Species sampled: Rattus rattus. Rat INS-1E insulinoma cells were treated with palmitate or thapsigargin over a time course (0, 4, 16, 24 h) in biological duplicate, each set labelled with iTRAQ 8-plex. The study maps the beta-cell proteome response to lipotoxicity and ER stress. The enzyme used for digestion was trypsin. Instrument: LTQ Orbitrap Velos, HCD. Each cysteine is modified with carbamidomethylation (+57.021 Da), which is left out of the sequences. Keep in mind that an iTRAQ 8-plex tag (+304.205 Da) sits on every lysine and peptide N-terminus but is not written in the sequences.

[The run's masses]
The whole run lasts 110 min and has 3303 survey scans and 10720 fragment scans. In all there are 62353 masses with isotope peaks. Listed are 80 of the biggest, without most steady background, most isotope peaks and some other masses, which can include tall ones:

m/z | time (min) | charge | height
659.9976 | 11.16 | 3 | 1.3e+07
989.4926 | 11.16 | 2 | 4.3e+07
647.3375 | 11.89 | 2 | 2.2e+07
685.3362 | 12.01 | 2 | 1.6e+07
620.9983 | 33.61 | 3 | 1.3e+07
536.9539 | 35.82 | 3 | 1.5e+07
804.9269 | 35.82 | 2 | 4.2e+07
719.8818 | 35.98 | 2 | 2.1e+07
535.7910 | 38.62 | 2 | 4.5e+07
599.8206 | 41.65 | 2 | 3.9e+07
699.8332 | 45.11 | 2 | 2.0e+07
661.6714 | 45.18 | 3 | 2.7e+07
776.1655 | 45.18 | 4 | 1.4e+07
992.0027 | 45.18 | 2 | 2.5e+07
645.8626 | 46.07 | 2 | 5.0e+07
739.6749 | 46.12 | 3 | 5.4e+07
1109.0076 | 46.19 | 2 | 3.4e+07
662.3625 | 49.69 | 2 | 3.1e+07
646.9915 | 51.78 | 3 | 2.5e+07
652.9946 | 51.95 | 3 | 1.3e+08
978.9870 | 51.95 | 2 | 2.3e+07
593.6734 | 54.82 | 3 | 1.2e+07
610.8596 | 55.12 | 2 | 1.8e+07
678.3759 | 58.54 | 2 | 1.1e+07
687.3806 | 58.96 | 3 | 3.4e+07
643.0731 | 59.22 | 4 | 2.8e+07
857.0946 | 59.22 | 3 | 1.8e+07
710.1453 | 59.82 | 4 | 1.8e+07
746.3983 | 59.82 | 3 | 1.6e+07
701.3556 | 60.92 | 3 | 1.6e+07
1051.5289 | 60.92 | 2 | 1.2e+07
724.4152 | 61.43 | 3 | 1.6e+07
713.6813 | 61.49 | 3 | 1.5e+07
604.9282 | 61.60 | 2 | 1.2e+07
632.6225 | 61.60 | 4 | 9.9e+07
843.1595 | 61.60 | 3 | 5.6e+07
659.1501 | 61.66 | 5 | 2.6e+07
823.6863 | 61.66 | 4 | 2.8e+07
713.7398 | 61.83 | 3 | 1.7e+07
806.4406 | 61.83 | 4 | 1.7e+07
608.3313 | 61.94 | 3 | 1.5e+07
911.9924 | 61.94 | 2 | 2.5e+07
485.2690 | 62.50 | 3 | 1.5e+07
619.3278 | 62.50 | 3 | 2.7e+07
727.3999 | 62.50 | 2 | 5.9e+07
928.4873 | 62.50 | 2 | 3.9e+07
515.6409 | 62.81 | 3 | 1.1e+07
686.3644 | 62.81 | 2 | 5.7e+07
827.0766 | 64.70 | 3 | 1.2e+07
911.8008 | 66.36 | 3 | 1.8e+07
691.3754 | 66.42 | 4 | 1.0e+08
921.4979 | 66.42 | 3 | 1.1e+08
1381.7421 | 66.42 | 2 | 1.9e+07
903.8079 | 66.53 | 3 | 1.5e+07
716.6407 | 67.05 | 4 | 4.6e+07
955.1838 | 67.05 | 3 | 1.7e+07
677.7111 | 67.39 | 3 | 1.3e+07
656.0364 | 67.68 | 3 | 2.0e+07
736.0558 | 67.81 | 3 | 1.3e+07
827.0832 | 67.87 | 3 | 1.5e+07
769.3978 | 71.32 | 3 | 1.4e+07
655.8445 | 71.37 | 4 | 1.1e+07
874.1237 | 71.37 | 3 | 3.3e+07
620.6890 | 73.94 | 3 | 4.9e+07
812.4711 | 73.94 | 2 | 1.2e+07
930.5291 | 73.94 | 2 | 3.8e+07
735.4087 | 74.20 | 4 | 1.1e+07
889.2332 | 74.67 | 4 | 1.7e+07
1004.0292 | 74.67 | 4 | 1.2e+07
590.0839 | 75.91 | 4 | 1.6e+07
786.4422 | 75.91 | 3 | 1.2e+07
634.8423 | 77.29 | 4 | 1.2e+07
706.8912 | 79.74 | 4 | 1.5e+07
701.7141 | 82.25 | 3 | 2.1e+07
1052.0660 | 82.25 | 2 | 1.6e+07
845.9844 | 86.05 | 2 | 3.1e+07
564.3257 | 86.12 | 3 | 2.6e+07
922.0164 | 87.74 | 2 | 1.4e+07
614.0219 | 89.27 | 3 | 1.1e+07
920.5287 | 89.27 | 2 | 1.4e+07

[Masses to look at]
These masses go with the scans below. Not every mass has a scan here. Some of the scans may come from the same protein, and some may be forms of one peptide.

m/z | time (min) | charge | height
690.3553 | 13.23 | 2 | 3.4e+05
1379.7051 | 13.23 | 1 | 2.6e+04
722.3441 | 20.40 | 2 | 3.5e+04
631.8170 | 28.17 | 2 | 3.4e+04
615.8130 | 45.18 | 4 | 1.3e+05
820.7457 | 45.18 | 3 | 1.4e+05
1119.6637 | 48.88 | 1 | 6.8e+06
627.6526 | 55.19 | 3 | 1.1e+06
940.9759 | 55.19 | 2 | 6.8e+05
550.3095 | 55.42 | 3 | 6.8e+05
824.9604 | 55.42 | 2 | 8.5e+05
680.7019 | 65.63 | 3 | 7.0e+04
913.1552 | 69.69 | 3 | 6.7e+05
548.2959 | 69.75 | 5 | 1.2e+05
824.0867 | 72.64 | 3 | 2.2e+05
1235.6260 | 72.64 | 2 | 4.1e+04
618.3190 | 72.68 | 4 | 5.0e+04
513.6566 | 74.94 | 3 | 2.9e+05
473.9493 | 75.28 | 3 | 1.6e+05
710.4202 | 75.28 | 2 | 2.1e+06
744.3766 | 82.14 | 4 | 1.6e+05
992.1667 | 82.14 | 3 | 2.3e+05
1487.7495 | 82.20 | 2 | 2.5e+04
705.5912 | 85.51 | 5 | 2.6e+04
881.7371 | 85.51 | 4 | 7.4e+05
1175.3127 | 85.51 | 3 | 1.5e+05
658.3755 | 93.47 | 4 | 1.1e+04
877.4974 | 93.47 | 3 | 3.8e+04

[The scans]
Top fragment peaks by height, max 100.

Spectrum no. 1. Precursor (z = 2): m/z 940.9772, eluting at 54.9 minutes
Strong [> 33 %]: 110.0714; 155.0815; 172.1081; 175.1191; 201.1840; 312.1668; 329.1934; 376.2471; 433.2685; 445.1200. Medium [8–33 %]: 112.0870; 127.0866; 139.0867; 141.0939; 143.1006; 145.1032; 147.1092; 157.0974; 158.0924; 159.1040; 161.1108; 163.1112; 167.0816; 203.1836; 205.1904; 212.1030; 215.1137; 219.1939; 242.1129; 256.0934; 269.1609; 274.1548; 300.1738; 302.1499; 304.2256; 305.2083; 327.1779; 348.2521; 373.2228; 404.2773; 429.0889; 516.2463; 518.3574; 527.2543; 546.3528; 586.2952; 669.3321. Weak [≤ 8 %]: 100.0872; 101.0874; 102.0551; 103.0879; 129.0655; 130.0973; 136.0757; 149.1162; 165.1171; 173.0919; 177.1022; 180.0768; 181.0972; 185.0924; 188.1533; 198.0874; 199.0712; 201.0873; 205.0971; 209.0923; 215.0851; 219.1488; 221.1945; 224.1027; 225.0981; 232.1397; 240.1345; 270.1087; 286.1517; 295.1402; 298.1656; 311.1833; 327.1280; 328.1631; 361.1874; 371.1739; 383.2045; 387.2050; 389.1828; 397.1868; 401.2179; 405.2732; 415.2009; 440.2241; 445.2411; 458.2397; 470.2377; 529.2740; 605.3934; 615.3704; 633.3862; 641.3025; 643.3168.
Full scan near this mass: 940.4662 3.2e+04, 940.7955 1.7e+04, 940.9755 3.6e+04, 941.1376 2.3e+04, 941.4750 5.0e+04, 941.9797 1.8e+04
Peak identities:
* 329.1934 = y3
* 312.1668 = y3-17
* 175.1191 = y1
* 376.2471 = b1
* 433.2685 = b2
* 302.1499 = int PGF
* 158.0924 = y1-17
* 669.3321 = y7-64
* 215.1137 = y2-17
* 586.2952 = y6
* 518.3574 = a3
* 112.0870 = Imm-R-17
* 305.2083 = whole tag
* 546.3528 = b3
* 242.1129 = int SPG
* 516.2463 = int PGFVD
* 348.2521 = a1
* 401.2179 = int PGFV
* 633.3862 = b4
* 224.1027 = int SPG-18
* 389.1828 = int SPGF
* 232.1397 = y2
* 405.2732 = a2
* 102.0551 = Imm-E
* 615.3704 = b4-18
* 458.2397 = y4
* 529.2740 = y5
* 311.1833 = y3-18
* 605.3934 = a4
* 440.2241 = y4-18
Match: AGLSPGFVDM(+15.99)GAEPGR
Certainty: 99%
Protein: 1-acylglycerol-3-phosphate O-acyltransferase 7 (Lysophosphatidic acid acyltransferase, eta) (Predicted) (Lpcat4, A6HP43, Rattus norvegicus)

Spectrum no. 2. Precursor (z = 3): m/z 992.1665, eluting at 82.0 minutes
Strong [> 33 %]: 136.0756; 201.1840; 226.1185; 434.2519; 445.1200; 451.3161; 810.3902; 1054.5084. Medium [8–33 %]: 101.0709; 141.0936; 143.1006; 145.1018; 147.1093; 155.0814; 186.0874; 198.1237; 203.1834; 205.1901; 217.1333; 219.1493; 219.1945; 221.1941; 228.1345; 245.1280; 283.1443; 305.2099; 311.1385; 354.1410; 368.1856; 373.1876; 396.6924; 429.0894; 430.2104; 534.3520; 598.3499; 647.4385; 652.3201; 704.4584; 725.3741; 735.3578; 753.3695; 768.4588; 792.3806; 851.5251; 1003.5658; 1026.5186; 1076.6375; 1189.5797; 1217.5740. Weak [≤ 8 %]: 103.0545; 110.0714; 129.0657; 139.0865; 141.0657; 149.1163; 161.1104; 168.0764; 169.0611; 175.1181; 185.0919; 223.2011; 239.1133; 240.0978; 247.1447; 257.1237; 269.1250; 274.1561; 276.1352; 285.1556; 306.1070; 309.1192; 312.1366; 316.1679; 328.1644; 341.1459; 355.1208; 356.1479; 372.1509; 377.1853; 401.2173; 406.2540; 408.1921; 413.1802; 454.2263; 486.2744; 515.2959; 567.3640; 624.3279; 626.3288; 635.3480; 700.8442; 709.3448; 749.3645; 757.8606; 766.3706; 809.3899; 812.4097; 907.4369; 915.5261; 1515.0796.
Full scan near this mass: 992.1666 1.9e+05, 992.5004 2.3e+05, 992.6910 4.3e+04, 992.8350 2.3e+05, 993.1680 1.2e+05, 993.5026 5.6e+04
Peak identities:
* 136.0756 = Imm-Y
* 810.3902 = b4
* 1054.5084 = b6
* 434.2519 = b1
* 451.3161 = y1
* 534.3520 = y2-64
* 652.3201 = b2
* 1026.5186 = a6
* 704.4584 = y4-64
* 753.3695 = b3
* 851.5251 = y5-64
* 1217.5740 = b7
* 792.3806 = b4-18
* 1189.5797 = a7
* 101.0709 = Imm-Q
* 1076.6375 = y7-64
* 598.3499 = y2
* 373.1876 = int PQF
* 768.4588 = y4
* 735.3578 = b3-18
* 725.3741 = a3
* 305.2099 = whole tag
* 647.4385 = y3-64
* 430.2104 = int PQFG
* 372.1509 = int QGAD
* 624.3279 = a2
* 915.5261 = y5
* 341.1459 = int DPQ
* 408.1921 = int PFY
* 285.1556 = int VQG
* 257.1237 = int QGA
* 406.2540 = a1
* 907.4369 = b5
Match: EW(+31.99)TGPFYFVQGADPQFGLM(+15.99)K
Certainty: 90%
Protein: Serine/threonine-protein phosphatase CPPED1 (Cpped1, Q66H71, Rattus norvegicus)

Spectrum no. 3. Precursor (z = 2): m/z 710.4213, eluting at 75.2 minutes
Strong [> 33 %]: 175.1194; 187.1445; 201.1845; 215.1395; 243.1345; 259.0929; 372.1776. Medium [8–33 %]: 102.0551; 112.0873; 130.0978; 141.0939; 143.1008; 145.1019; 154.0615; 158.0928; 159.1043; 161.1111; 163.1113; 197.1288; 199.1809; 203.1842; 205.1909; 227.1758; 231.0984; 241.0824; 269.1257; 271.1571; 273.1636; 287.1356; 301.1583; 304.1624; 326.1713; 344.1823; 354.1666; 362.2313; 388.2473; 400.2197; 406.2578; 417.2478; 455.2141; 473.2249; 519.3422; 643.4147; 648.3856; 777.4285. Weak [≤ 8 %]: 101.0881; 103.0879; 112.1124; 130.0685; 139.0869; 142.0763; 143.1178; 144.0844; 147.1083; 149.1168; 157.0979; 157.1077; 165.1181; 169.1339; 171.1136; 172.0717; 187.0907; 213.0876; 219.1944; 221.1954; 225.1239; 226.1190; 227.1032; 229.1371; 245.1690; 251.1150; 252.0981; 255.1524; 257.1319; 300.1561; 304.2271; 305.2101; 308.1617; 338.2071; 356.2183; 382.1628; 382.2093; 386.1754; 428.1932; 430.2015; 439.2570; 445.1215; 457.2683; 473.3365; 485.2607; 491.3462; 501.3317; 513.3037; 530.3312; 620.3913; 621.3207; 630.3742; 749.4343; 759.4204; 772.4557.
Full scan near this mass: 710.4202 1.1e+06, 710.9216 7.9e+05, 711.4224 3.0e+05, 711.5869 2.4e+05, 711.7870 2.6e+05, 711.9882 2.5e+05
Peak identities:
* 175.1194 = y1
* 372.1776 = int LEE
* 158.0928 = y1-17
* 648.3856 = b3
* 102.0551 = Imm-E
* 777.4285 = b4
* 406.2578 = b1
* 287.1356 = y2-17
* 354.1666 = int LEE-18
* 400.2197 = y3-17
* 304.1624 = y2
* 112.0873 = Imm-R-17
* 519.3422 = b2
* 417.2478 = y3
* 643.4147 = y5
* 530.3312 = y4
* 356.2183 = int EIL
* 501.3317 = b2-18
* 772.4557 = y6
* 485.2607 = int LEEI
* 749.4343 = a4
* 157.1077 = y1-18
* 759.4204 = b4-18
* 491.3462 = a2
* 620.3913 = a3
* 305.2101 = whole tag
* 513.3037 = y4-17
* 338.2071 = int EIL-18
* 630.3742 = b3-18
Match: TLEEILLER
Certainty: 99%
Protein: C3H1-type domain-containing protein (Zc3h11a, A0ABK0LL44, Rattus norvegicus)

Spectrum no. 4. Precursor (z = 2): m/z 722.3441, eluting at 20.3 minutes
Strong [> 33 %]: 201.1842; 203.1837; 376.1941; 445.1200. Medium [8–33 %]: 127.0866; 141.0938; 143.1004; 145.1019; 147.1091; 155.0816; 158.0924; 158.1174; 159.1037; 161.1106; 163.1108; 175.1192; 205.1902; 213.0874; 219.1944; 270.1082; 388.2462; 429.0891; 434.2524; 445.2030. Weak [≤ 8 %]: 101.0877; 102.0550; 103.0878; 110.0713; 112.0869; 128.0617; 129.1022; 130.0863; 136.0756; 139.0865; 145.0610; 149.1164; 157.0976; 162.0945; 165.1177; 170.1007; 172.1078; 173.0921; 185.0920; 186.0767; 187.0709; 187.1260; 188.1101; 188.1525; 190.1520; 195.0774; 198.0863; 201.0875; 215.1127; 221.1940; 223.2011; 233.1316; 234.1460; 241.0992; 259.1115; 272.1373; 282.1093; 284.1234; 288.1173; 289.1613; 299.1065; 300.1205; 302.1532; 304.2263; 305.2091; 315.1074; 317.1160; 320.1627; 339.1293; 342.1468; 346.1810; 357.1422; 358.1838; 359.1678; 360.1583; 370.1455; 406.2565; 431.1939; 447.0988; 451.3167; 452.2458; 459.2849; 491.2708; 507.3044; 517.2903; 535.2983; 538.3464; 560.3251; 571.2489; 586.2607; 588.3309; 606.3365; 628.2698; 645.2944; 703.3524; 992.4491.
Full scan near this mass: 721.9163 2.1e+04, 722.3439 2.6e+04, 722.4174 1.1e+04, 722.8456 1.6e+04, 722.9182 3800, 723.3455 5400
Peak identities:
* 376.1941 = y4
* 158.0924 = y1-17
* 175.1192 = y1
* 112.0869 = Imm-R-17
* 215.1127 = y2-17
* 272.1373 = y3-17
* 289.1613 = y3
* 588.3309 = b3-64
* 359.1678 = y4-17
* 102.0550 = Imm-E
* 305.2091 = whole tag
* 452.2458 = b1
* 645.2944 = y7
* 358.1838 = y4-18
* 628.2698 = y7-17
* 571.2489 = y6-17
* 459.2849 = b2-64
* 992.4491 = y10
Match: M(+15.99)AEFGPDSGGR
Certainty: 99%
Protein: YEATS domain-containing protein 4 (Yeats4, A6IGR9, Rattus norvegicus)

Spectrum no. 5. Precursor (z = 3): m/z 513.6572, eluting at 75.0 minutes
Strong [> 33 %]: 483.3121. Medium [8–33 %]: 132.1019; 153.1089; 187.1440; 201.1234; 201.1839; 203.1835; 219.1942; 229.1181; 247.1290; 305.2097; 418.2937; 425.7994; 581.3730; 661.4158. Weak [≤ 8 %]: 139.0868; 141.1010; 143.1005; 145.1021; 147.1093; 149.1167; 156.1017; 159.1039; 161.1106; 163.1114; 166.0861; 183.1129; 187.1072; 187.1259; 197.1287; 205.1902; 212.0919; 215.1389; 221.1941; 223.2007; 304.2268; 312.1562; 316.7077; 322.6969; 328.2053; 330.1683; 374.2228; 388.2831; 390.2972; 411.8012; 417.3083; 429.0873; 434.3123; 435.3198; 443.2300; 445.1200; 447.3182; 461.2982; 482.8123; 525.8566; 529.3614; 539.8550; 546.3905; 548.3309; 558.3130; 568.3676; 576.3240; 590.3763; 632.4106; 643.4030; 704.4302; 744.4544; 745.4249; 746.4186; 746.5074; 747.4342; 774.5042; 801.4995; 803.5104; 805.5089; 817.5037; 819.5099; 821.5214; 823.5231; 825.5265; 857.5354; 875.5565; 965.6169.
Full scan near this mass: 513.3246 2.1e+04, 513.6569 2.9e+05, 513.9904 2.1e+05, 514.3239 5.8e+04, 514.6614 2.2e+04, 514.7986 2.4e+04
Peak identities:
* 483.3121 = b3(2+)
* 418.2937 = b1
* 132.1019 = y1
* 247.1290 = y2
* 425.7994 = b2(2+)
* 661.4158 = int KDI
* 305.2097 = whole tag
* 581.3730 = b5-18(2+)
* 229.1181 = y2-18
* 539.8550 = b4(2+)
* 390.2972 = a1
* 704.4302 = b7(2+)
* 330.1683 = int DIT
* 312.1562 = int DIT-18
* 590.3763 = b5(2+)
* 965.6169 = b3
Match: LKDITLDI
Certainty: 50%
Other candidates: LKDLTLDI [50%]
Protein: RNA ligase 1 (Q6AXM9, Rattus norvegicus)

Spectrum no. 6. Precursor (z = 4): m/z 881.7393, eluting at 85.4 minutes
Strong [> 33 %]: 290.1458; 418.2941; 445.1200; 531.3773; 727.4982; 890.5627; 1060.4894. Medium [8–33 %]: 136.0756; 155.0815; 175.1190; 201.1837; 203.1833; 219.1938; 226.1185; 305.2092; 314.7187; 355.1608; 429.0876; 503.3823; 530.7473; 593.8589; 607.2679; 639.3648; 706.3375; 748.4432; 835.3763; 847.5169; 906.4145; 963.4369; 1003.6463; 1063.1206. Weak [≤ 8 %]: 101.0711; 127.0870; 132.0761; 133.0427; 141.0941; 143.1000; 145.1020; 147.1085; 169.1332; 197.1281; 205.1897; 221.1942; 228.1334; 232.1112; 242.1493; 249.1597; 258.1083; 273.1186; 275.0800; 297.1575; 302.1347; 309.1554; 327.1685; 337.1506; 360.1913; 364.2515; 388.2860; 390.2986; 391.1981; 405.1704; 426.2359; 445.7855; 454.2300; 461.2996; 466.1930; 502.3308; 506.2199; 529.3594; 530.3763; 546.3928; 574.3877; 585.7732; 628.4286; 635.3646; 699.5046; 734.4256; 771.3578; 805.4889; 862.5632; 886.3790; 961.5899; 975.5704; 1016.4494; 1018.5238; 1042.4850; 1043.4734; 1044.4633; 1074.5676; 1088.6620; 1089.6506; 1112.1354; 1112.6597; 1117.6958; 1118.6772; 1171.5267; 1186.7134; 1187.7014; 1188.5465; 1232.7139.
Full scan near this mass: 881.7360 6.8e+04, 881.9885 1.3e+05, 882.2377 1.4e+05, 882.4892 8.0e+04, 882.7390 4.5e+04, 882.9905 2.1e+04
Peak identities:
* 1060.4894 = y10
* 531.3773 = b2
* 418.2941 = b1
* 727.4982 = b4
* 290.1458 = y2
* 890.5627 = b5
* 136.0756 = Imm-Y
* 175.1190 = y1
* 607.2679 = y5
* 963.4369 = y9
* 706.3375 = y6
* 530.7473 = y10(2+)
* 355.1608 = int PGAE
* 226.1185 = int QP
* 748.4432 = int LKSD
* 155.0815 = int PG
* 305.2092 = whole tag
* 835.3763 = y7
* 1003.6463 = b6
* 906.4145 = y8
* 503.3823 = a2
* 635.3646 = int KSD
* 1117.6958 = b7
* 101.0711 = Imm-Q
* 390.2986 = a1
* 133.0427 = Imm-C(cam)
* 454.2300 = int PGAEV
* 302.1347 = int SDV
* 1232.7139 = b16(2+)
* 506.2199 = y4
* 1042.4850 = y10-18
* 862.5632 = a5
* 1171.5267 = y11-17
* 1188.5465 = y11
* 734.4256 = int KSDV
* 242.1493 = int LQ
* 585.7732 = y11-18(2+)
* 961.5899 = b11(2+)
* 628.4286 = b3
* 258.1083 = int GAE
* 360.1913 = int PVY
* 197.1281 = int PV
* 1112.1354 = b14(2+)
* 699.5046 = a4
* 228.1334 = int LN
* 273.1186 = y2-17
* 275.0800 = int NC
* 1043.4734 = y10-17
* 169.1332 = int PV-28
* 405.1704 = y3
* 391.1981 = int YLN
* 1044.4633 = y10-17 iso1
* 1074.5676 = y17(2+)
* 805.4889 = int CVLK
* 127.0870 = int PG-28
* 546.3928 = int LK
Match: LLPVYLNCVLKSDVLQPGAEVTTDDR
Certainty: 99%
Protein: SEC24 homolog C, COPII coat complex component (Sec24c, A0A0G2K626, Rattus norvegicus)

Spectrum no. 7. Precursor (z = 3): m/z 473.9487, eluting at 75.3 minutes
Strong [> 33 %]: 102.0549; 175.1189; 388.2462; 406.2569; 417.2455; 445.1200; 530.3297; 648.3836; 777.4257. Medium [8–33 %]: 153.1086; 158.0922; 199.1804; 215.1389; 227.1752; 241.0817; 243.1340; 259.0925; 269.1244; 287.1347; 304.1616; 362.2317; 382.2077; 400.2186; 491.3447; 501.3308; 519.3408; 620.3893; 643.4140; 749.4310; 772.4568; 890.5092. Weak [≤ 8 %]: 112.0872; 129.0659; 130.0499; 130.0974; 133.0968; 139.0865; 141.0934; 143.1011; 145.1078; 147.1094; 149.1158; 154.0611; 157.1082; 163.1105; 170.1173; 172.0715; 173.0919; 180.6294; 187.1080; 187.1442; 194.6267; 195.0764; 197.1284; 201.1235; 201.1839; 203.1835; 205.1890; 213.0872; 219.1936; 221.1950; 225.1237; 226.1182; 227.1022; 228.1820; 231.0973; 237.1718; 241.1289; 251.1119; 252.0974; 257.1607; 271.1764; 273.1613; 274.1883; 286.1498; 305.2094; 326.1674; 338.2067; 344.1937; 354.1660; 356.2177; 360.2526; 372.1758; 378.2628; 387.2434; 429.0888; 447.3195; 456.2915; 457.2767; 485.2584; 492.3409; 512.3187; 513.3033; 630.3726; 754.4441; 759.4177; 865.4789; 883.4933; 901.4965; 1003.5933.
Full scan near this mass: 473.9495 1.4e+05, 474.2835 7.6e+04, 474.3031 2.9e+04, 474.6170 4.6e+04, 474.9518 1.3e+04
The same neutral mass as scan 3, in a different charge state and at about the same time. Shared peaks include that scan's b3, b4, y1, y2, y3, y4, y5 and y6.
Peak identities:
* 175.1189 = y1
* 530.3297 = y4
* 417.2455 = y3
* 102.0549 = Imm-E
* 648.3836 = b3
* 406.2569 = b1
* 777.4257 = b4
* 519.3408 = b2
* 215.1389 = int LE-28
* 243.1340 = int LE
* 643.4140 = y5
* 199.1804 = int IL-28
* 304.1616 = y2
* 287.1347 = y2-17
* 227.1752 = int IL
* 158.0922 = y1-17
* 400.2186 = y3-17
* 501.3308 = b2-18
* 772.4568 = y6
* 491.3447 = a2
* 890.5092 = b5
* 259.0925 = int EE
* 241.0817 = int EE-18
* 749.4310 = a4
* 620.3893 = a3
* 305.2094 = whole tag
* 513.3033 = y4-17
* 901.4965 = y7
* 372.1758 = int LEE
* 354.1660 = int LEE-18
* 231.0973 = int EE-28
* 754.4441 = y6-18
* 356.2177 = int EIL
* 630.3726 = b3-18
* 759.4177 = b4-18
* 112.0872 = Imm-R-17
* 338.2067 = int EIL-18
* 1003.5933 = b6
* 286.1498 = y2-18
* 378.2628 = a1
* 225.1237 = int LE-18
* 883.4933 = y7-18
* 157.1082 = y1-18
* 485.2584 = int LEEI
* 492.3409 = a2 iso1
* 228.1820 = int IL iso1
* 512.3187 = y4-18
Match: TLEEILLER
Certainty: 99%
Protein: C3H1-type domain-containing protein (Zc3h11a, A0ABK0LL44, Rattus norvegicus)

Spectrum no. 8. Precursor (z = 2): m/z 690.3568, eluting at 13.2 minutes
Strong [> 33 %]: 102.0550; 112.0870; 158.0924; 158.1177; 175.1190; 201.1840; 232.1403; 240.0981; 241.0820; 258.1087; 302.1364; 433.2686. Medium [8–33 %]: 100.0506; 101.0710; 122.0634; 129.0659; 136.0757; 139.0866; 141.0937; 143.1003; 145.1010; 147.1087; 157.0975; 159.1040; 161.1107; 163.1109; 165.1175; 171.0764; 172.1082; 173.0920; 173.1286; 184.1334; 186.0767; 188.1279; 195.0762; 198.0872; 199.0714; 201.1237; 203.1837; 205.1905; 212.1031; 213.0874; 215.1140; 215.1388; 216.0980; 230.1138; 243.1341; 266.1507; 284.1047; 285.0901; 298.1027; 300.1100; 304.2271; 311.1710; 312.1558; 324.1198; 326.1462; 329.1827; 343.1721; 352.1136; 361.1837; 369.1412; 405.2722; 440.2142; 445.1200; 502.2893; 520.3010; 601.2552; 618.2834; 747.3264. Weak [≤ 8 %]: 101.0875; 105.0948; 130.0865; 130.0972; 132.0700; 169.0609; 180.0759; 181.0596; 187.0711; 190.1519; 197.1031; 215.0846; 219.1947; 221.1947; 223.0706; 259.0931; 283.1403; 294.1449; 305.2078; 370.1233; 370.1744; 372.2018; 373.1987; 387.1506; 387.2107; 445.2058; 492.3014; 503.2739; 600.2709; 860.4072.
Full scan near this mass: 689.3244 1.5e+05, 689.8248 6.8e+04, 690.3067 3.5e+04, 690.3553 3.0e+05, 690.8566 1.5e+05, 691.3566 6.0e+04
Peak identities:
* 158.0924 = y1-17
* 232.1403 = y2
* 175.1190 = y1
* 102.0550 = Imm-E
* 112.0870 = Imm-R-17
* 433.2686 = b1
* 361.1837 = y3
* 215.1140 = y2-17
* 101.0710 = Imm-Q
* 369.1412 = int EQE-18
* 502.2893 = b2-18
* 520.3010 = b2
* 601.2552 = y5-17
* 618.2834 = y5
* 343.1721 = y3-18
* 405.2722 = a1
* 747.3264 = y6
* 305.2078 = whole tag
* 600.2709 = y5-18
* 387.1506 = int EQE
* 503.2739 = b2-17
* 860.4072 = y7
* 492.3014 = a2
Match: QSLEQEEGR
Certainty: 99%
Protein: Apoptotic chromatin condensation inducer 1 (Acin1, A0A8I5Y5F2, Rattus norvegicus)

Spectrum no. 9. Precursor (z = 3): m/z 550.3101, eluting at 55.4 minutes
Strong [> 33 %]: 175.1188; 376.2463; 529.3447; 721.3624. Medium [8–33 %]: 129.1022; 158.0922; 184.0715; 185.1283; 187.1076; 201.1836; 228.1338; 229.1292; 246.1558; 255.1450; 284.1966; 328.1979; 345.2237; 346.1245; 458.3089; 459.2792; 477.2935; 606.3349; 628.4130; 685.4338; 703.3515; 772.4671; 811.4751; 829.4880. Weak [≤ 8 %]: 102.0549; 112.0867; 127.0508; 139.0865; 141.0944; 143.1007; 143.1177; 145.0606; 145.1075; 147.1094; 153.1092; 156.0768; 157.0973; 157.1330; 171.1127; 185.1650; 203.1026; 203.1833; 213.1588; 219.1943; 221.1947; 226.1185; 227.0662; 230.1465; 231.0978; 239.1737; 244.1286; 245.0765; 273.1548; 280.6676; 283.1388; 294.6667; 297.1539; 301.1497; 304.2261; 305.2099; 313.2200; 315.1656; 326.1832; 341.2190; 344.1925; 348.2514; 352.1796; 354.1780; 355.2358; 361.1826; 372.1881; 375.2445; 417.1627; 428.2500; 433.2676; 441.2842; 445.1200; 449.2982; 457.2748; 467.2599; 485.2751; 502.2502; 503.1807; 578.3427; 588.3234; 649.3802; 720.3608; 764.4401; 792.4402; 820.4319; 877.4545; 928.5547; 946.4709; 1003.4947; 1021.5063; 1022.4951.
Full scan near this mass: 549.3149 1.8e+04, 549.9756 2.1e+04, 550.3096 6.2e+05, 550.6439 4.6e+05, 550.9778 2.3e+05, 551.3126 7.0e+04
Peak identities:
* 721.3624 = b4
* 376.2463 = b1
* 529.3447 = y5
* 175.1188 = y1
* 829.4880 = y9
* 458.3089 = y4
* 685.4338 = y7
* 345.2237 = y3
* 606.3349 = b3
* 477.2935 = b2
* 229.1292 = y2-17
* 246.1558 = y2
* 185.1283 = int AL
* 772.4671 = y8
* 628.4130 = y6
* 129.1022 = int VG-28
* 158.0922 = y1-17
* 328.1979 = y3-17
* 228.1338 = int GVA
* 284.1966 = int VAL
* 346.1245 = int TED
* 703.3515 = b4-18
* 811.4751 = y9-18
* 1021.5063 = b8
* 171.1127 = int VA
* 157.1330 = int AL-28
* 157.0973 = int VG
* 305.2099 = whole tag
* 102.0549 = Imm-E
* 820.4319 = b5
* 227.0662 = int ED-18
* 341.2190 = int GVAL
* 244.1286 = int VGS
* 877.4545 = b6
* 588.3234 = b3-18
* 231.0978 = int TE
* 348.2514 = a1
* 143.1177 = int VA-28
* 145.0606 = int GS
* 185.1650 = int LV-28
* 578.3427 = a3
* 245.0765 = int ED
* 315.1656 = int SGVA
* 226.1185 = int VGS-18
* 1003.4947 = b8-18
* 112.0867 = Imm-R-17
* 355.2358 = int ALVA
* 213.1588 = int LV
* 946.4709 = b7-18
* 441.2842 = y4-17
* 928.5547 = y10
* 449.2982 = a2
* 127.0508 = int GS-18
* 203.1026 = int TE-28
* 1022.4951 = b8 iso1
* 792.4402 = a5
* 301.1497 = int VGSG
Match: ATEDVGSGVALVAR
Certainty: 99%
Protein: N-acetylglucosamine-6-phosphate deacetylase (Amdhd2, Q5BJY6, Rattus norvegicus)

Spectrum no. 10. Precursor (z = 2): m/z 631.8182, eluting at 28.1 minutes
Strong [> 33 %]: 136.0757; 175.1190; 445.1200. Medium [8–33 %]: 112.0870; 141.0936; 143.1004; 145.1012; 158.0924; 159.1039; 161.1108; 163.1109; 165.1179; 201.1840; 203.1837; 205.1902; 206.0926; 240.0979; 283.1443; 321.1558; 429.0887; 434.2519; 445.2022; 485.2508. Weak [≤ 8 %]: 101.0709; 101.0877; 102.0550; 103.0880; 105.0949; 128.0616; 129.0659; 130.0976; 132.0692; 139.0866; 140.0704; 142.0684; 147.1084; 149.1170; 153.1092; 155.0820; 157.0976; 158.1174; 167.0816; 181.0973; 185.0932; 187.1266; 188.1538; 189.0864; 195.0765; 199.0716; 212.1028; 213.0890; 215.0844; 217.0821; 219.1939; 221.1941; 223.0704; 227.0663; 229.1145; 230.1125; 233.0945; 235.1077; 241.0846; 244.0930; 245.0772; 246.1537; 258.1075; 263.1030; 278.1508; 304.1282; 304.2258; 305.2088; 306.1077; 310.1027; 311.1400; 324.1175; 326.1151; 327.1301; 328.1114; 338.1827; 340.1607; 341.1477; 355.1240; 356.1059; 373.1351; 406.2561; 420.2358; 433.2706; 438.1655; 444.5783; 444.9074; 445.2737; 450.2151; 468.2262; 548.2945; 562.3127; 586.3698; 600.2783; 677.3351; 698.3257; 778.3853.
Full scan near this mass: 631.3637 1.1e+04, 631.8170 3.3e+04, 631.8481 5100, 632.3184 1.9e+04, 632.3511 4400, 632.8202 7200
Peak identities:
* 175.1190 = y1
* 136.0757 = Imm-Y
* 158.0924 = y1-17
* 434.2519 = b1
* 485.2508 = y3
* 321.1558 = y2-17
* 112.0870 = Imm-R-17
* 338.1827 = y2
* 305.2088 = whole tag
* 102.0550 = Imm-E
* 101.0709 = Imm-Q
* 562.3127 = b2
* 468.2262 = y3-17
* 406.2561 = a1
* 600.2783 = y4
* 778.3853 = b4
Match: EQTDFYR
Certainty: 99%
Protein: Chromodomain-helicase-DNA-binding protein 8 (Chd8, Q9JIX5, Rattus norvegicus)

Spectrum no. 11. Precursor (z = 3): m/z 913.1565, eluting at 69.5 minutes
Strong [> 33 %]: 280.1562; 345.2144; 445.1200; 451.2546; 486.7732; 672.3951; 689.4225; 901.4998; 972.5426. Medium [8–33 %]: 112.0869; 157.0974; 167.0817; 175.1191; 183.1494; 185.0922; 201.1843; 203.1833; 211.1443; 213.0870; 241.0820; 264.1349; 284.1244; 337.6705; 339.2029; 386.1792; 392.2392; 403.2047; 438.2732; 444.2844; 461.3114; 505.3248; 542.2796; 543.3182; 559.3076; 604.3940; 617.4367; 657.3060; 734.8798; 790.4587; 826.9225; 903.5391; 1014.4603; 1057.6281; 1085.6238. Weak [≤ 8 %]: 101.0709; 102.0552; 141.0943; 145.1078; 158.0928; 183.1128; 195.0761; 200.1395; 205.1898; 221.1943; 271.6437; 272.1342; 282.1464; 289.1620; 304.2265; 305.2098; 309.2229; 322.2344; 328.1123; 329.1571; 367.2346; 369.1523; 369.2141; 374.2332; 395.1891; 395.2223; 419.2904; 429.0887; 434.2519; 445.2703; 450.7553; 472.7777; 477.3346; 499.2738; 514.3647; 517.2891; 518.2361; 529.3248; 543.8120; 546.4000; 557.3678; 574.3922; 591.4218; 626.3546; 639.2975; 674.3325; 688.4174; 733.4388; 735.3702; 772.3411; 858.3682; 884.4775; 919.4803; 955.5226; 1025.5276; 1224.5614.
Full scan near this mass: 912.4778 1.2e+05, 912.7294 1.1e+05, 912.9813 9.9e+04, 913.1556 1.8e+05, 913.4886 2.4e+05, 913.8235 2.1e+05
Peak identities:
* 689.4225 = b3
* 451.2546 = b5(2+)
* 901.4998 = b5
* 345.2144 = b3(2+)
* 486.7732 = b6(2+)
* 672.3951 = b3-17
* 280.1562 = y4(2+)
* 972.5426 = b6
* 183.1494 = int IP-28
* 284.1244 = int PDA
* 339.2029 = int PIQ
* 337.6705 = y5(2+)
* 213.0870 = int DP
* 1057.6281 = a7
* 175.1191 = y1
* 403.2047 = y3
* 1085.6238 = b7
* 542.2796 = y4-17
* 185.0922 = int PS
* 461.3114 = b1
* 211.1443 = int IP
* 543.3182 = b7(2+)
* 559.3076 = y4
* 157.0974 = int PS-28
* 386.1792 = y3-17
* 657.3060 = y5-17
* 1014.4603 = y8-17
* 167.0817 = int PS-18
* 264.1349 = int PSP-18
* 826.9225 = y14(2+)
* 734.8798 = y12(2+)
* 112.0869 = Imm-R-17
* 438.2732 = int PIQV
* 884.4775 = b5-17
* 272.1342 = y2-17
* 674.3325 = y5
* 289.1620 = y2
* 369.2141 = int AIPS
* 395.1891 = y6(2+)
* 271.6437 = y4-17(2+)
* 101.0709 = Imm-Q
* 395.2223 = int IPSP
* 543.8120 = b7(2+) iso1
* 557.3678 = b2-17
* 102.0552 = Imm-E
* 772.3411 = y6-17
* 158.0928 = y1-17
* 329.1571 = y5-17(2+)
* 626.3546 = b9-18(2+)
* 735.3702 = y12(2+) iso1
* 282.1464 = int PSP
* 546.4000 = a2
* 328.1123 = int DPD
* 955.5226 = b6-17
* 305.2098 = whole tag
* 574.3922 = b2
Match: RLDPDAIPSPIQVIEDDRNNR
Certainty: 50%
Other candidates: RIDPDAIPSPIQVIEDDRNNR [50%]
Protein: SEC24 homolog C, COPII coat complex component (Sec24c, A0A0G2K626, Rattus norvegicus)

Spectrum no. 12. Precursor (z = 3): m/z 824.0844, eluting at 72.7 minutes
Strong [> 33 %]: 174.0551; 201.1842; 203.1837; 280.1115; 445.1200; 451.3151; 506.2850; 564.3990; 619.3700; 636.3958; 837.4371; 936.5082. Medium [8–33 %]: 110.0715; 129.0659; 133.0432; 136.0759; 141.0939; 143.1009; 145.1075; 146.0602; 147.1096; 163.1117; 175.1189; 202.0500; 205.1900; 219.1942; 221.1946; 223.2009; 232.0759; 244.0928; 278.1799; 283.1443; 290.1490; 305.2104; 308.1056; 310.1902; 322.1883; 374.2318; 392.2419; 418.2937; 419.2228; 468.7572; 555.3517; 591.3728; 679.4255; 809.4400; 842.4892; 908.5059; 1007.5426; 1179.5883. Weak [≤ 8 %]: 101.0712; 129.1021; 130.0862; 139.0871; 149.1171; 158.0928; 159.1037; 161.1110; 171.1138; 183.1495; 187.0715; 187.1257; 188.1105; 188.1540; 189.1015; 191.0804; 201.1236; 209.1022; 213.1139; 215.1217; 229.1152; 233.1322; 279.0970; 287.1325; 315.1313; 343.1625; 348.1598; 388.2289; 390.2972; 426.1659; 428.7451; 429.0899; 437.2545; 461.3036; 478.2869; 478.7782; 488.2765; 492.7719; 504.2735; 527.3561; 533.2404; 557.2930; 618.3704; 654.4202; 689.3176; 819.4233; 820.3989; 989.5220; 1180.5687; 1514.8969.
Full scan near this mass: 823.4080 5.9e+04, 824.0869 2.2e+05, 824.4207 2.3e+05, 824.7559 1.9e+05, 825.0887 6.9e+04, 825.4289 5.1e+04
Peak identities:
* 837.4371 = b4
* 451.3151 = y1
* 506.2850 = b2
* 619.3700 = b3
* 564.3990 = y2
* 936.5082 = b5
* 133.0432 = Imm-C(cam)
* 136.0759 = Imm-Y
* 244.0928 = int AGD
* 679.4255 = y3
* 392.2419 = b1
* 305.2104 = whole tag
* 591.3728 = a3
* 1179.5883 = b8
* 1007.5426 = b6
* 809.4400 = a4
* 908.5059 = a5
* 842.4892 = y4
* 488.2765 = b2-18
* 426.1659 = int FYD
* 315.1313 = int AGDA
* 478.2869 = a2
* 819.4233 = b4-18
* 343.1625 = int VAGD
Match: SNIW(+31.99)VAGDAACFYDIK
Certainty: 90%
Protein: Apoptosis-inducing factor 1, mitochondrial (Aifm1, Q9JM53, Rattus norvegicus)

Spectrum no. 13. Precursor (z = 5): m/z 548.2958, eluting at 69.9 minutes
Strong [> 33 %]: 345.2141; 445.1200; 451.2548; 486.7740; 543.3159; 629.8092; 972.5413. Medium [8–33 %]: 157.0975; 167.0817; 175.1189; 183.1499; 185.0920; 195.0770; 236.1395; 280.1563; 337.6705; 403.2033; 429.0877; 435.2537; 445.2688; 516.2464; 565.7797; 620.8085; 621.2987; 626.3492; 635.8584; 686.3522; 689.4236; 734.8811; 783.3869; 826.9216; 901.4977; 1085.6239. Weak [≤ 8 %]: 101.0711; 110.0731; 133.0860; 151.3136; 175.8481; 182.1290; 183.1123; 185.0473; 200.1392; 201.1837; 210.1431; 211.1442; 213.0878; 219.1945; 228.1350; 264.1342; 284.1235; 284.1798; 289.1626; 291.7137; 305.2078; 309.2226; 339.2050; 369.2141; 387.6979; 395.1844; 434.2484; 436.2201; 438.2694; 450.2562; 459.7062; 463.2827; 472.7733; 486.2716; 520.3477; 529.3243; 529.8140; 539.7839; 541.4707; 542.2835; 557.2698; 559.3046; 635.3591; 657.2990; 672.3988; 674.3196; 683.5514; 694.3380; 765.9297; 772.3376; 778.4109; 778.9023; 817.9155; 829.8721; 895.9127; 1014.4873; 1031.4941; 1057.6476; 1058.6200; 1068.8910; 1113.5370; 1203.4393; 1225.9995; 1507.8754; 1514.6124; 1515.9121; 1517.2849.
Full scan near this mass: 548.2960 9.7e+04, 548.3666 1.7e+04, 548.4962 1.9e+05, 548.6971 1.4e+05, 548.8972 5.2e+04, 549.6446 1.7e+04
Peak identities:
* 451.2548 = b5(2+)
* 486.7740 = b6(2+)
* 345.2141 = b3(2+)
* 543.3159 = b7(2+)
* 629.8092 = y10(2+)
* 972.5413 = b6
* 826.9216 = y14(2+)
* 337.6705 = y5(2+)
* 621.2987 = y10-17(2+)
* 565.7797 = y9(2+)
* 901.4977 = b5
* 280.1563 = y4(2+)
* 734.8811 = y12(2+)
* 689.4236 = b3
* 686.3522 = y11(2+)
* 167.0817 = int PS-18
* 516.2464 = y8(2+)
* 175.1189 = y1
* 183.1499 = int IP-28
* 157.0975 = int PS-28
* 620.8085 = y10-18(2+)
* 1085.6239 = b7
* 635.8584 = b9(2+) iso1
* 626.3492 = b9-18(2+)
* 403.2033 = y3
* 185.0920 = int PS
* 635.3591 = b9(2+)
* 395.1844 = y6(2+)
* 200.1392 = int QV-28
* 459.7062 = y7(2+)
* 672.3988 = b3-17
* 284.1235 = int PDA
* 559.3046 = y4
* 657.2990 = y5-17
* 817.9155 = y14-18(2+)
* 211.1442 = int IP
* 339.2050 = int PIQ
* 228.1350 = int QV
* 542.2835 = y4-17
* 305.2078 = whole tag
* 369.2141 = int AIPS
* 101.0711 = Imm-Q
* 772.3376 = y6-17
* 557.2698 = y9-17(2+)
* 213.0878 = int DP
* 289.1626 = y2
* 438.2694 = int PIQV
* 1031.4941 = y8
* 1113.5370 = y9-17
Match: RLDPDAIPSPIQVIEDDRNNR
Certainty: 50%
Other candidates: RIDPDAIPSPIQVIEDDRNNR [50%]
Protein: SEC24 homolog C, COPII coat complex component (Sec24c, A0A0G2K626, Rattus norvegicus)

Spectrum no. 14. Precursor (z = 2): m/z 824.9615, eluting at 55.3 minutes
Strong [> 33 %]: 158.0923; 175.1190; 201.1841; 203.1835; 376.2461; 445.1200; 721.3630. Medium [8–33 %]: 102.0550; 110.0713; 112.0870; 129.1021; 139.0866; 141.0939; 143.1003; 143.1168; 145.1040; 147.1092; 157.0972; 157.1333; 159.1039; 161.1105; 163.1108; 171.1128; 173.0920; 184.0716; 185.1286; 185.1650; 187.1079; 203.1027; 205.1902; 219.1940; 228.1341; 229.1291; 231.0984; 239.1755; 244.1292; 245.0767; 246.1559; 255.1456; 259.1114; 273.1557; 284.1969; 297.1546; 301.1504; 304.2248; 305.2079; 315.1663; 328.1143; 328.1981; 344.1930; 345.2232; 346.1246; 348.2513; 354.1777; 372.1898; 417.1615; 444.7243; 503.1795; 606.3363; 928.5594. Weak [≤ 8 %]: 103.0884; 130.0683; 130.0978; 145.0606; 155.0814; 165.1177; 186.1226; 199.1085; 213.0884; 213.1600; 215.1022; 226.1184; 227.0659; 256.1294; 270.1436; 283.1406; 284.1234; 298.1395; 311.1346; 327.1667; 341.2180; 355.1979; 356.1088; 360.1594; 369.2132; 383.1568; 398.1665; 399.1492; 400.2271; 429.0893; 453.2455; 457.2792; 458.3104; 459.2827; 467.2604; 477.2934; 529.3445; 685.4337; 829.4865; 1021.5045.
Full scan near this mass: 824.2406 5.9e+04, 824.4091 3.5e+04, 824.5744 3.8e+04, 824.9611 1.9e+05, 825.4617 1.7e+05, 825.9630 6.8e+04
The same neutral mass as scan 9, in a different charge state and at about the same time. Recurring here: scan 9's y1, y2, y3, y4, y5, y7, y9 and y10.
Peak identities:
* 175.1190 = y1
* 376.2461 = b1
* 721.3630 = b4
* 158.0923 = y1-17
* 346.1246 = int TED
* 228.1341 = int GVA
* 229.1291 = y2-17
* 246.1559 = y2
* 284.1969 = int VAL
* 244.1292 = int VGS
* 112.0870 = Imm-R-17
* 301.1504 = int VGSG
* 928.5594 = y10
* 315.1663 = int SGVA
* 305.2079 = whole tag
* 328.1143 = int TED-18
* 328.1981 = y3-17
* 606.3363 = b3
* 345.2232 = y3
* 348.2513 = a1
* 102.0550 = Imm-E
* 226.1184 = int VGS-18
* 458.3104 = y4
* 341.2180 = int GVAL
* 529.3445 = y5
* 459.2827 = b2-18
* 477.2934 = b2
* 829.4865 = y9
* 685.4337 = y7
* 1021.5045 = b8
Match: ATEDVGSGVALVAR
Certainty: 99%
Protein: N-acetylglucosamine-6-phosphate deacetylase (Amdhd2, Q5BJY6, Rattus norvegicus)

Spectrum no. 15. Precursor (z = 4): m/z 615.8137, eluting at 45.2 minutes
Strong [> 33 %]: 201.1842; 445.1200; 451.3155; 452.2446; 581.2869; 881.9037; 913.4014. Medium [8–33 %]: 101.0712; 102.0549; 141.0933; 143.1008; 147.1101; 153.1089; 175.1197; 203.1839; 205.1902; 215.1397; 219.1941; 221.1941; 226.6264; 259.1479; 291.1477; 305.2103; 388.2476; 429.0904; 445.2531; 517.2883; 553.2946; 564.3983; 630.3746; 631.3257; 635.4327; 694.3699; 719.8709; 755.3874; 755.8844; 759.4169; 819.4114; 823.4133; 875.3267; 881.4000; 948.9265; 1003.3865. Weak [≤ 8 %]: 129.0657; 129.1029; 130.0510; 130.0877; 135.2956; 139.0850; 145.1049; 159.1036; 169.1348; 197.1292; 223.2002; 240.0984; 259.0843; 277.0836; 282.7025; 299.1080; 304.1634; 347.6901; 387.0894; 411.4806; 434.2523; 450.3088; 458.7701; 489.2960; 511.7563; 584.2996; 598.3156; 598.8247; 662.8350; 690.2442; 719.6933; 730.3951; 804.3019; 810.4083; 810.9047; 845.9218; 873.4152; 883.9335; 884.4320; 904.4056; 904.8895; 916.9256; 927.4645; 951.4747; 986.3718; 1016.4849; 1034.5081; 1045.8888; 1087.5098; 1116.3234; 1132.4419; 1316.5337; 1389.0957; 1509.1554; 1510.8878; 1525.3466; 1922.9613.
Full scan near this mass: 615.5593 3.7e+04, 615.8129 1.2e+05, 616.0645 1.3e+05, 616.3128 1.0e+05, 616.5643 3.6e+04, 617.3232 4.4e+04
Peak identities:
* 451.3155 = y1
* 581.2869 = b2
* 452.2446 = b1
* 913.4014 = b12(2+)
* 517.2883 = b2-64
* 564.3983 = y2
* 694.3699 = b3
* 305.2103 = whole tag
* 102.0549 = Imm-E
* 823.4133 = b4
* 948.9265 = b13(2+)
* 755.8844 = y10(2+) iso1
* 755.3874 = y10(2+)
* 819.4114 = y11(2+)
* 553.2946 = a2
* 635.4327 = y3
* 719.8709 = y9(2+)
* 101.0712 = Imm-Q
* 630.3746 = b3-64
* 759.4169 = b4-64
* 884.4320 = y12(2+) iso1
* 904.8895 = b12-17(2+)
* 810.9047 = y11-17(2+)
* 883.9335 = y12(2+)
* 662.8350 = y8(2+)
* 951.4747 = b5
* 511.7563 = y6-17(2+)
* 810.4083 = y11-18(2+)
* 904.4056 = b12-18(2+)
* 282.7025 = y2(2+)
* 598.8247 = y7(2+) iso1
* 598.3156 = y7(2+)
Match: M(+15.99)ELEQANERECDALK
Certainty: 99%
Protein: Chromodomain Y-like protein (Cdyl, Q6AYK9, Rattus norvegicus)

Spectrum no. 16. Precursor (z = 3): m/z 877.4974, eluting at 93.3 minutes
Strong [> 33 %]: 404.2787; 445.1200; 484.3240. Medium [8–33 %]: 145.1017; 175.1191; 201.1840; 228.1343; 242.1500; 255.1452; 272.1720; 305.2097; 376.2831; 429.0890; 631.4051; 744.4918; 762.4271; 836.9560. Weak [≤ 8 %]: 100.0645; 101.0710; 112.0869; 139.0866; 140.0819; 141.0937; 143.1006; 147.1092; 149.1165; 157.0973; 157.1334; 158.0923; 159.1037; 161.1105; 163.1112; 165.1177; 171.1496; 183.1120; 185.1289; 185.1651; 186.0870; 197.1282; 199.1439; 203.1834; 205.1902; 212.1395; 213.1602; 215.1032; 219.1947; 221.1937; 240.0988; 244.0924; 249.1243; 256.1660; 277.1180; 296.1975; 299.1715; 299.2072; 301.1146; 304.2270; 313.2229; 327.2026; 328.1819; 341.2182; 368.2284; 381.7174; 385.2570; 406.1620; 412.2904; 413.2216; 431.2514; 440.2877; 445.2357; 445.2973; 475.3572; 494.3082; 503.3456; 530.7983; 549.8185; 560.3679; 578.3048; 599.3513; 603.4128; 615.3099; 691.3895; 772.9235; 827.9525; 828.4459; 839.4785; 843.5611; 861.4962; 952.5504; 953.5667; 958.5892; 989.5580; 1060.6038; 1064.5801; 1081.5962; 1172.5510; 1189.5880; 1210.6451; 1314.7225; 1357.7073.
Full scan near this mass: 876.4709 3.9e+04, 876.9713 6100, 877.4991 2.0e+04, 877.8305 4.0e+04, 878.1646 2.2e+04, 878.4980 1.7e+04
Peak identities:
* 404.2787 = b1
* 484.3240 = y4
* 255.1452 = y2-17
* 272.1720 = y2
* 175.1191 = y1
* 631.4051 = b4
* 228.1343 = int VGA
* 376.2831 = a1
* 305.2097 = whole tag
* 242.1500 = int GAL
* 836.9560 = y14(2+)
* 744.4918 = b5
* 503.3456 = b2
* 560.3679 = b3
* 341.2182 = int VGAL
* 599.3513 = y5
* 828.4459 = y14-17(2+)
* 301.1146 = int DQG
* 158.0923 = y1-17
* 385.2570 = y3
* 549.8185 = y9(2+)
* 101.0710 = Imm-Q
* 1357.7073 = y11-17
* 299.1715 = int QGI
* 952.5504 = y8-17
* 112.0869 = Imm-R-17
* 839.4785 = y7-17
* 603.4128 = a4
* 406.1620 = int FEE
* 328.1819 = int LVD
* 827.9525 = y14-18(2+)
* 1081.5962 = y9-17
* 843.5611 = b6
* 1210.6451 = y10-17
* 368.2284 = y3-17
* 958.5892 = b7
* 1064.5801 = y19(2+)
* 953.5667 = y8-17 iso1
* 772.9235 = y13(2+)
* 475.3572 = a2
Match: VVGALVDQGIFEELTRDVLPR
Certainty: 99%
Protein: TBC1 domain family member 9B (Tbc1d9b, F1LRL4, Rattus norvegicus)

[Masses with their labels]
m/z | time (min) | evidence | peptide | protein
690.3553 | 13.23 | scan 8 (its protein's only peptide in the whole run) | QSLEQEEGR | Acin1 (rests on one peptide)
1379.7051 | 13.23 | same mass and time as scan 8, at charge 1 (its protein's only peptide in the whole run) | QSLEQEEGR | Acin1 (rests on one peptide)
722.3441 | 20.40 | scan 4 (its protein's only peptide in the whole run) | M(+15.99)AEFGPDSGGR | Yeats4 (rests on one peptide)
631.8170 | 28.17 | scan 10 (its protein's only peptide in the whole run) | EQTDFYR | Chd8 (rests on one peptide)
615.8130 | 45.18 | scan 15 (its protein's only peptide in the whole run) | M(+15.99)ELEQANERECDALK | Cdyl (rests on one peptide)
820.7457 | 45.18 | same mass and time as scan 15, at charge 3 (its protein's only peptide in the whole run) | M(+15.99)ELEQANERECDALK | Cdyl (rests on one peptide)
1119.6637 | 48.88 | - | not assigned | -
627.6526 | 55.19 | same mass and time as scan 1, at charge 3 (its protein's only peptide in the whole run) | AGLSPGFVDM(+15.99)GAEPGR | Lpcat4 (rests on one peptide)
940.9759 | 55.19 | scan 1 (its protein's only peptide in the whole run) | AGLSPGFVDM(+15.99)GAEPGR | Lpcat4 (rests on one peptide)
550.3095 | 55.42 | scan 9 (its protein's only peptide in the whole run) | ATEDVGSGVALVAR | Amdhd2 (rests on one peptide)
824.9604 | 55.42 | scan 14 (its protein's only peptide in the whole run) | ATEDVGSGVALVAR | Amdhd2 (rests on one peptide)
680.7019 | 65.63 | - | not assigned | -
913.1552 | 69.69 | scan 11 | RLDPDAIPSPIQVIEDDRNNR (I or L uncertain) | Sec24c
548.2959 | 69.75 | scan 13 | RLDPDAIPSPIQVIEDDRNNR (I or L uncertain) | Sec24c
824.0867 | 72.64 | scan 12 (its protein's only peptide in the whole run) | SNIW(+31.99)VAGDAACFYDIK | Aifm1 (rests on one peptide)
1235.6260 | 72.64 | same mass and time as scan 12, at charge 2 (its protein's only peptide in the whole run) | SNIW(+31.99)VAGDAACFYDIK | Aifm1 (rests on one peptide)
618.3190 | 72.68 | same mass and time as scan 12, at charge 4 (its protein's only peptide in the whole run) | SNIW(+31.99)VAGDAACFYDIK | Aifm1 (rests on one peptide)
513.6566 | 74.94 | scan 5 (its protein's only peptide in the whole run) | LKDITLDI (I or L uncertain) | RNA ligase 1 (Q6AXM9) (rests on one peptide)
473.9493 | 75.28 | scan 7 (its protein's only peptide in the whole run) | TLEEILLER | Zc3h11a (rests on one peptide)
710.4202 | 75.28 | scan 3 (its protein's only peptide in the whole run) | TLEEILLER | Zc3h11a (rests on one peptide)
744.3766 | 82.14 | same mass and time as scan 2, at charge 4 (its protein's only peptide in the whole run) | EW(+31.99)TGPFYFVQGADPQFGLM(+15.99)K | Cpped1 (rests on one peptide)
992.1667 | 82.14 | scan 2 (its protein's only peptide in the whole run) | EW(+31.99)TGPFYFVQGADPQFGLM(+15.99)K | Cpped1 (rests on one peptide)
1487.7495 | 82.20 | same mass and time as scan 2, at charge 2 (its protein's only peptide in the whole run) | EW(+31.99)TGPFYFVQGADPQFGLM(+15.99)K | Cpped1 (rests on one peptide)
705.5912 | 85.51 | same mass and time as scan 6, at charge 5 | LLPVYLNCVLKSDVLQPGAEVTTDDR | Sec24c
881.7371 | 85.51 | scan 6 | LLPVYLNCVLKSDVLQPGAEVTTDDR | Sec24c
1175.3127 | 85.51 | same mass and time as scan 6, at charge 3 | LLPVYLNCVLKSDVLQPGAEVTTDDR | Sec24c
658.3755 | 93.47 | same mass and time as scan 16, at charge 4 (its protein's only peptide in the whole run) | VVGALVDQGIFEELTRDVLPR | Tbc1d9b (rests on one peptide)
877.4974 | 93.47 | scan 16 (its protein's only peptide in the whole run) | VVGALVDQGIFEELTRDVLPR | Tbc1d9b (rests on one peptide)

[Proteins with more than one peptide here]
- Scans 6, 11 and 13: 2 peptides of SEC24 homolog C, COPII coat complex component (Sec24c, A0A0G2K626, Rattus norvegicus). These scans cover residues 344-364 and 927-952 of its 1118 residues.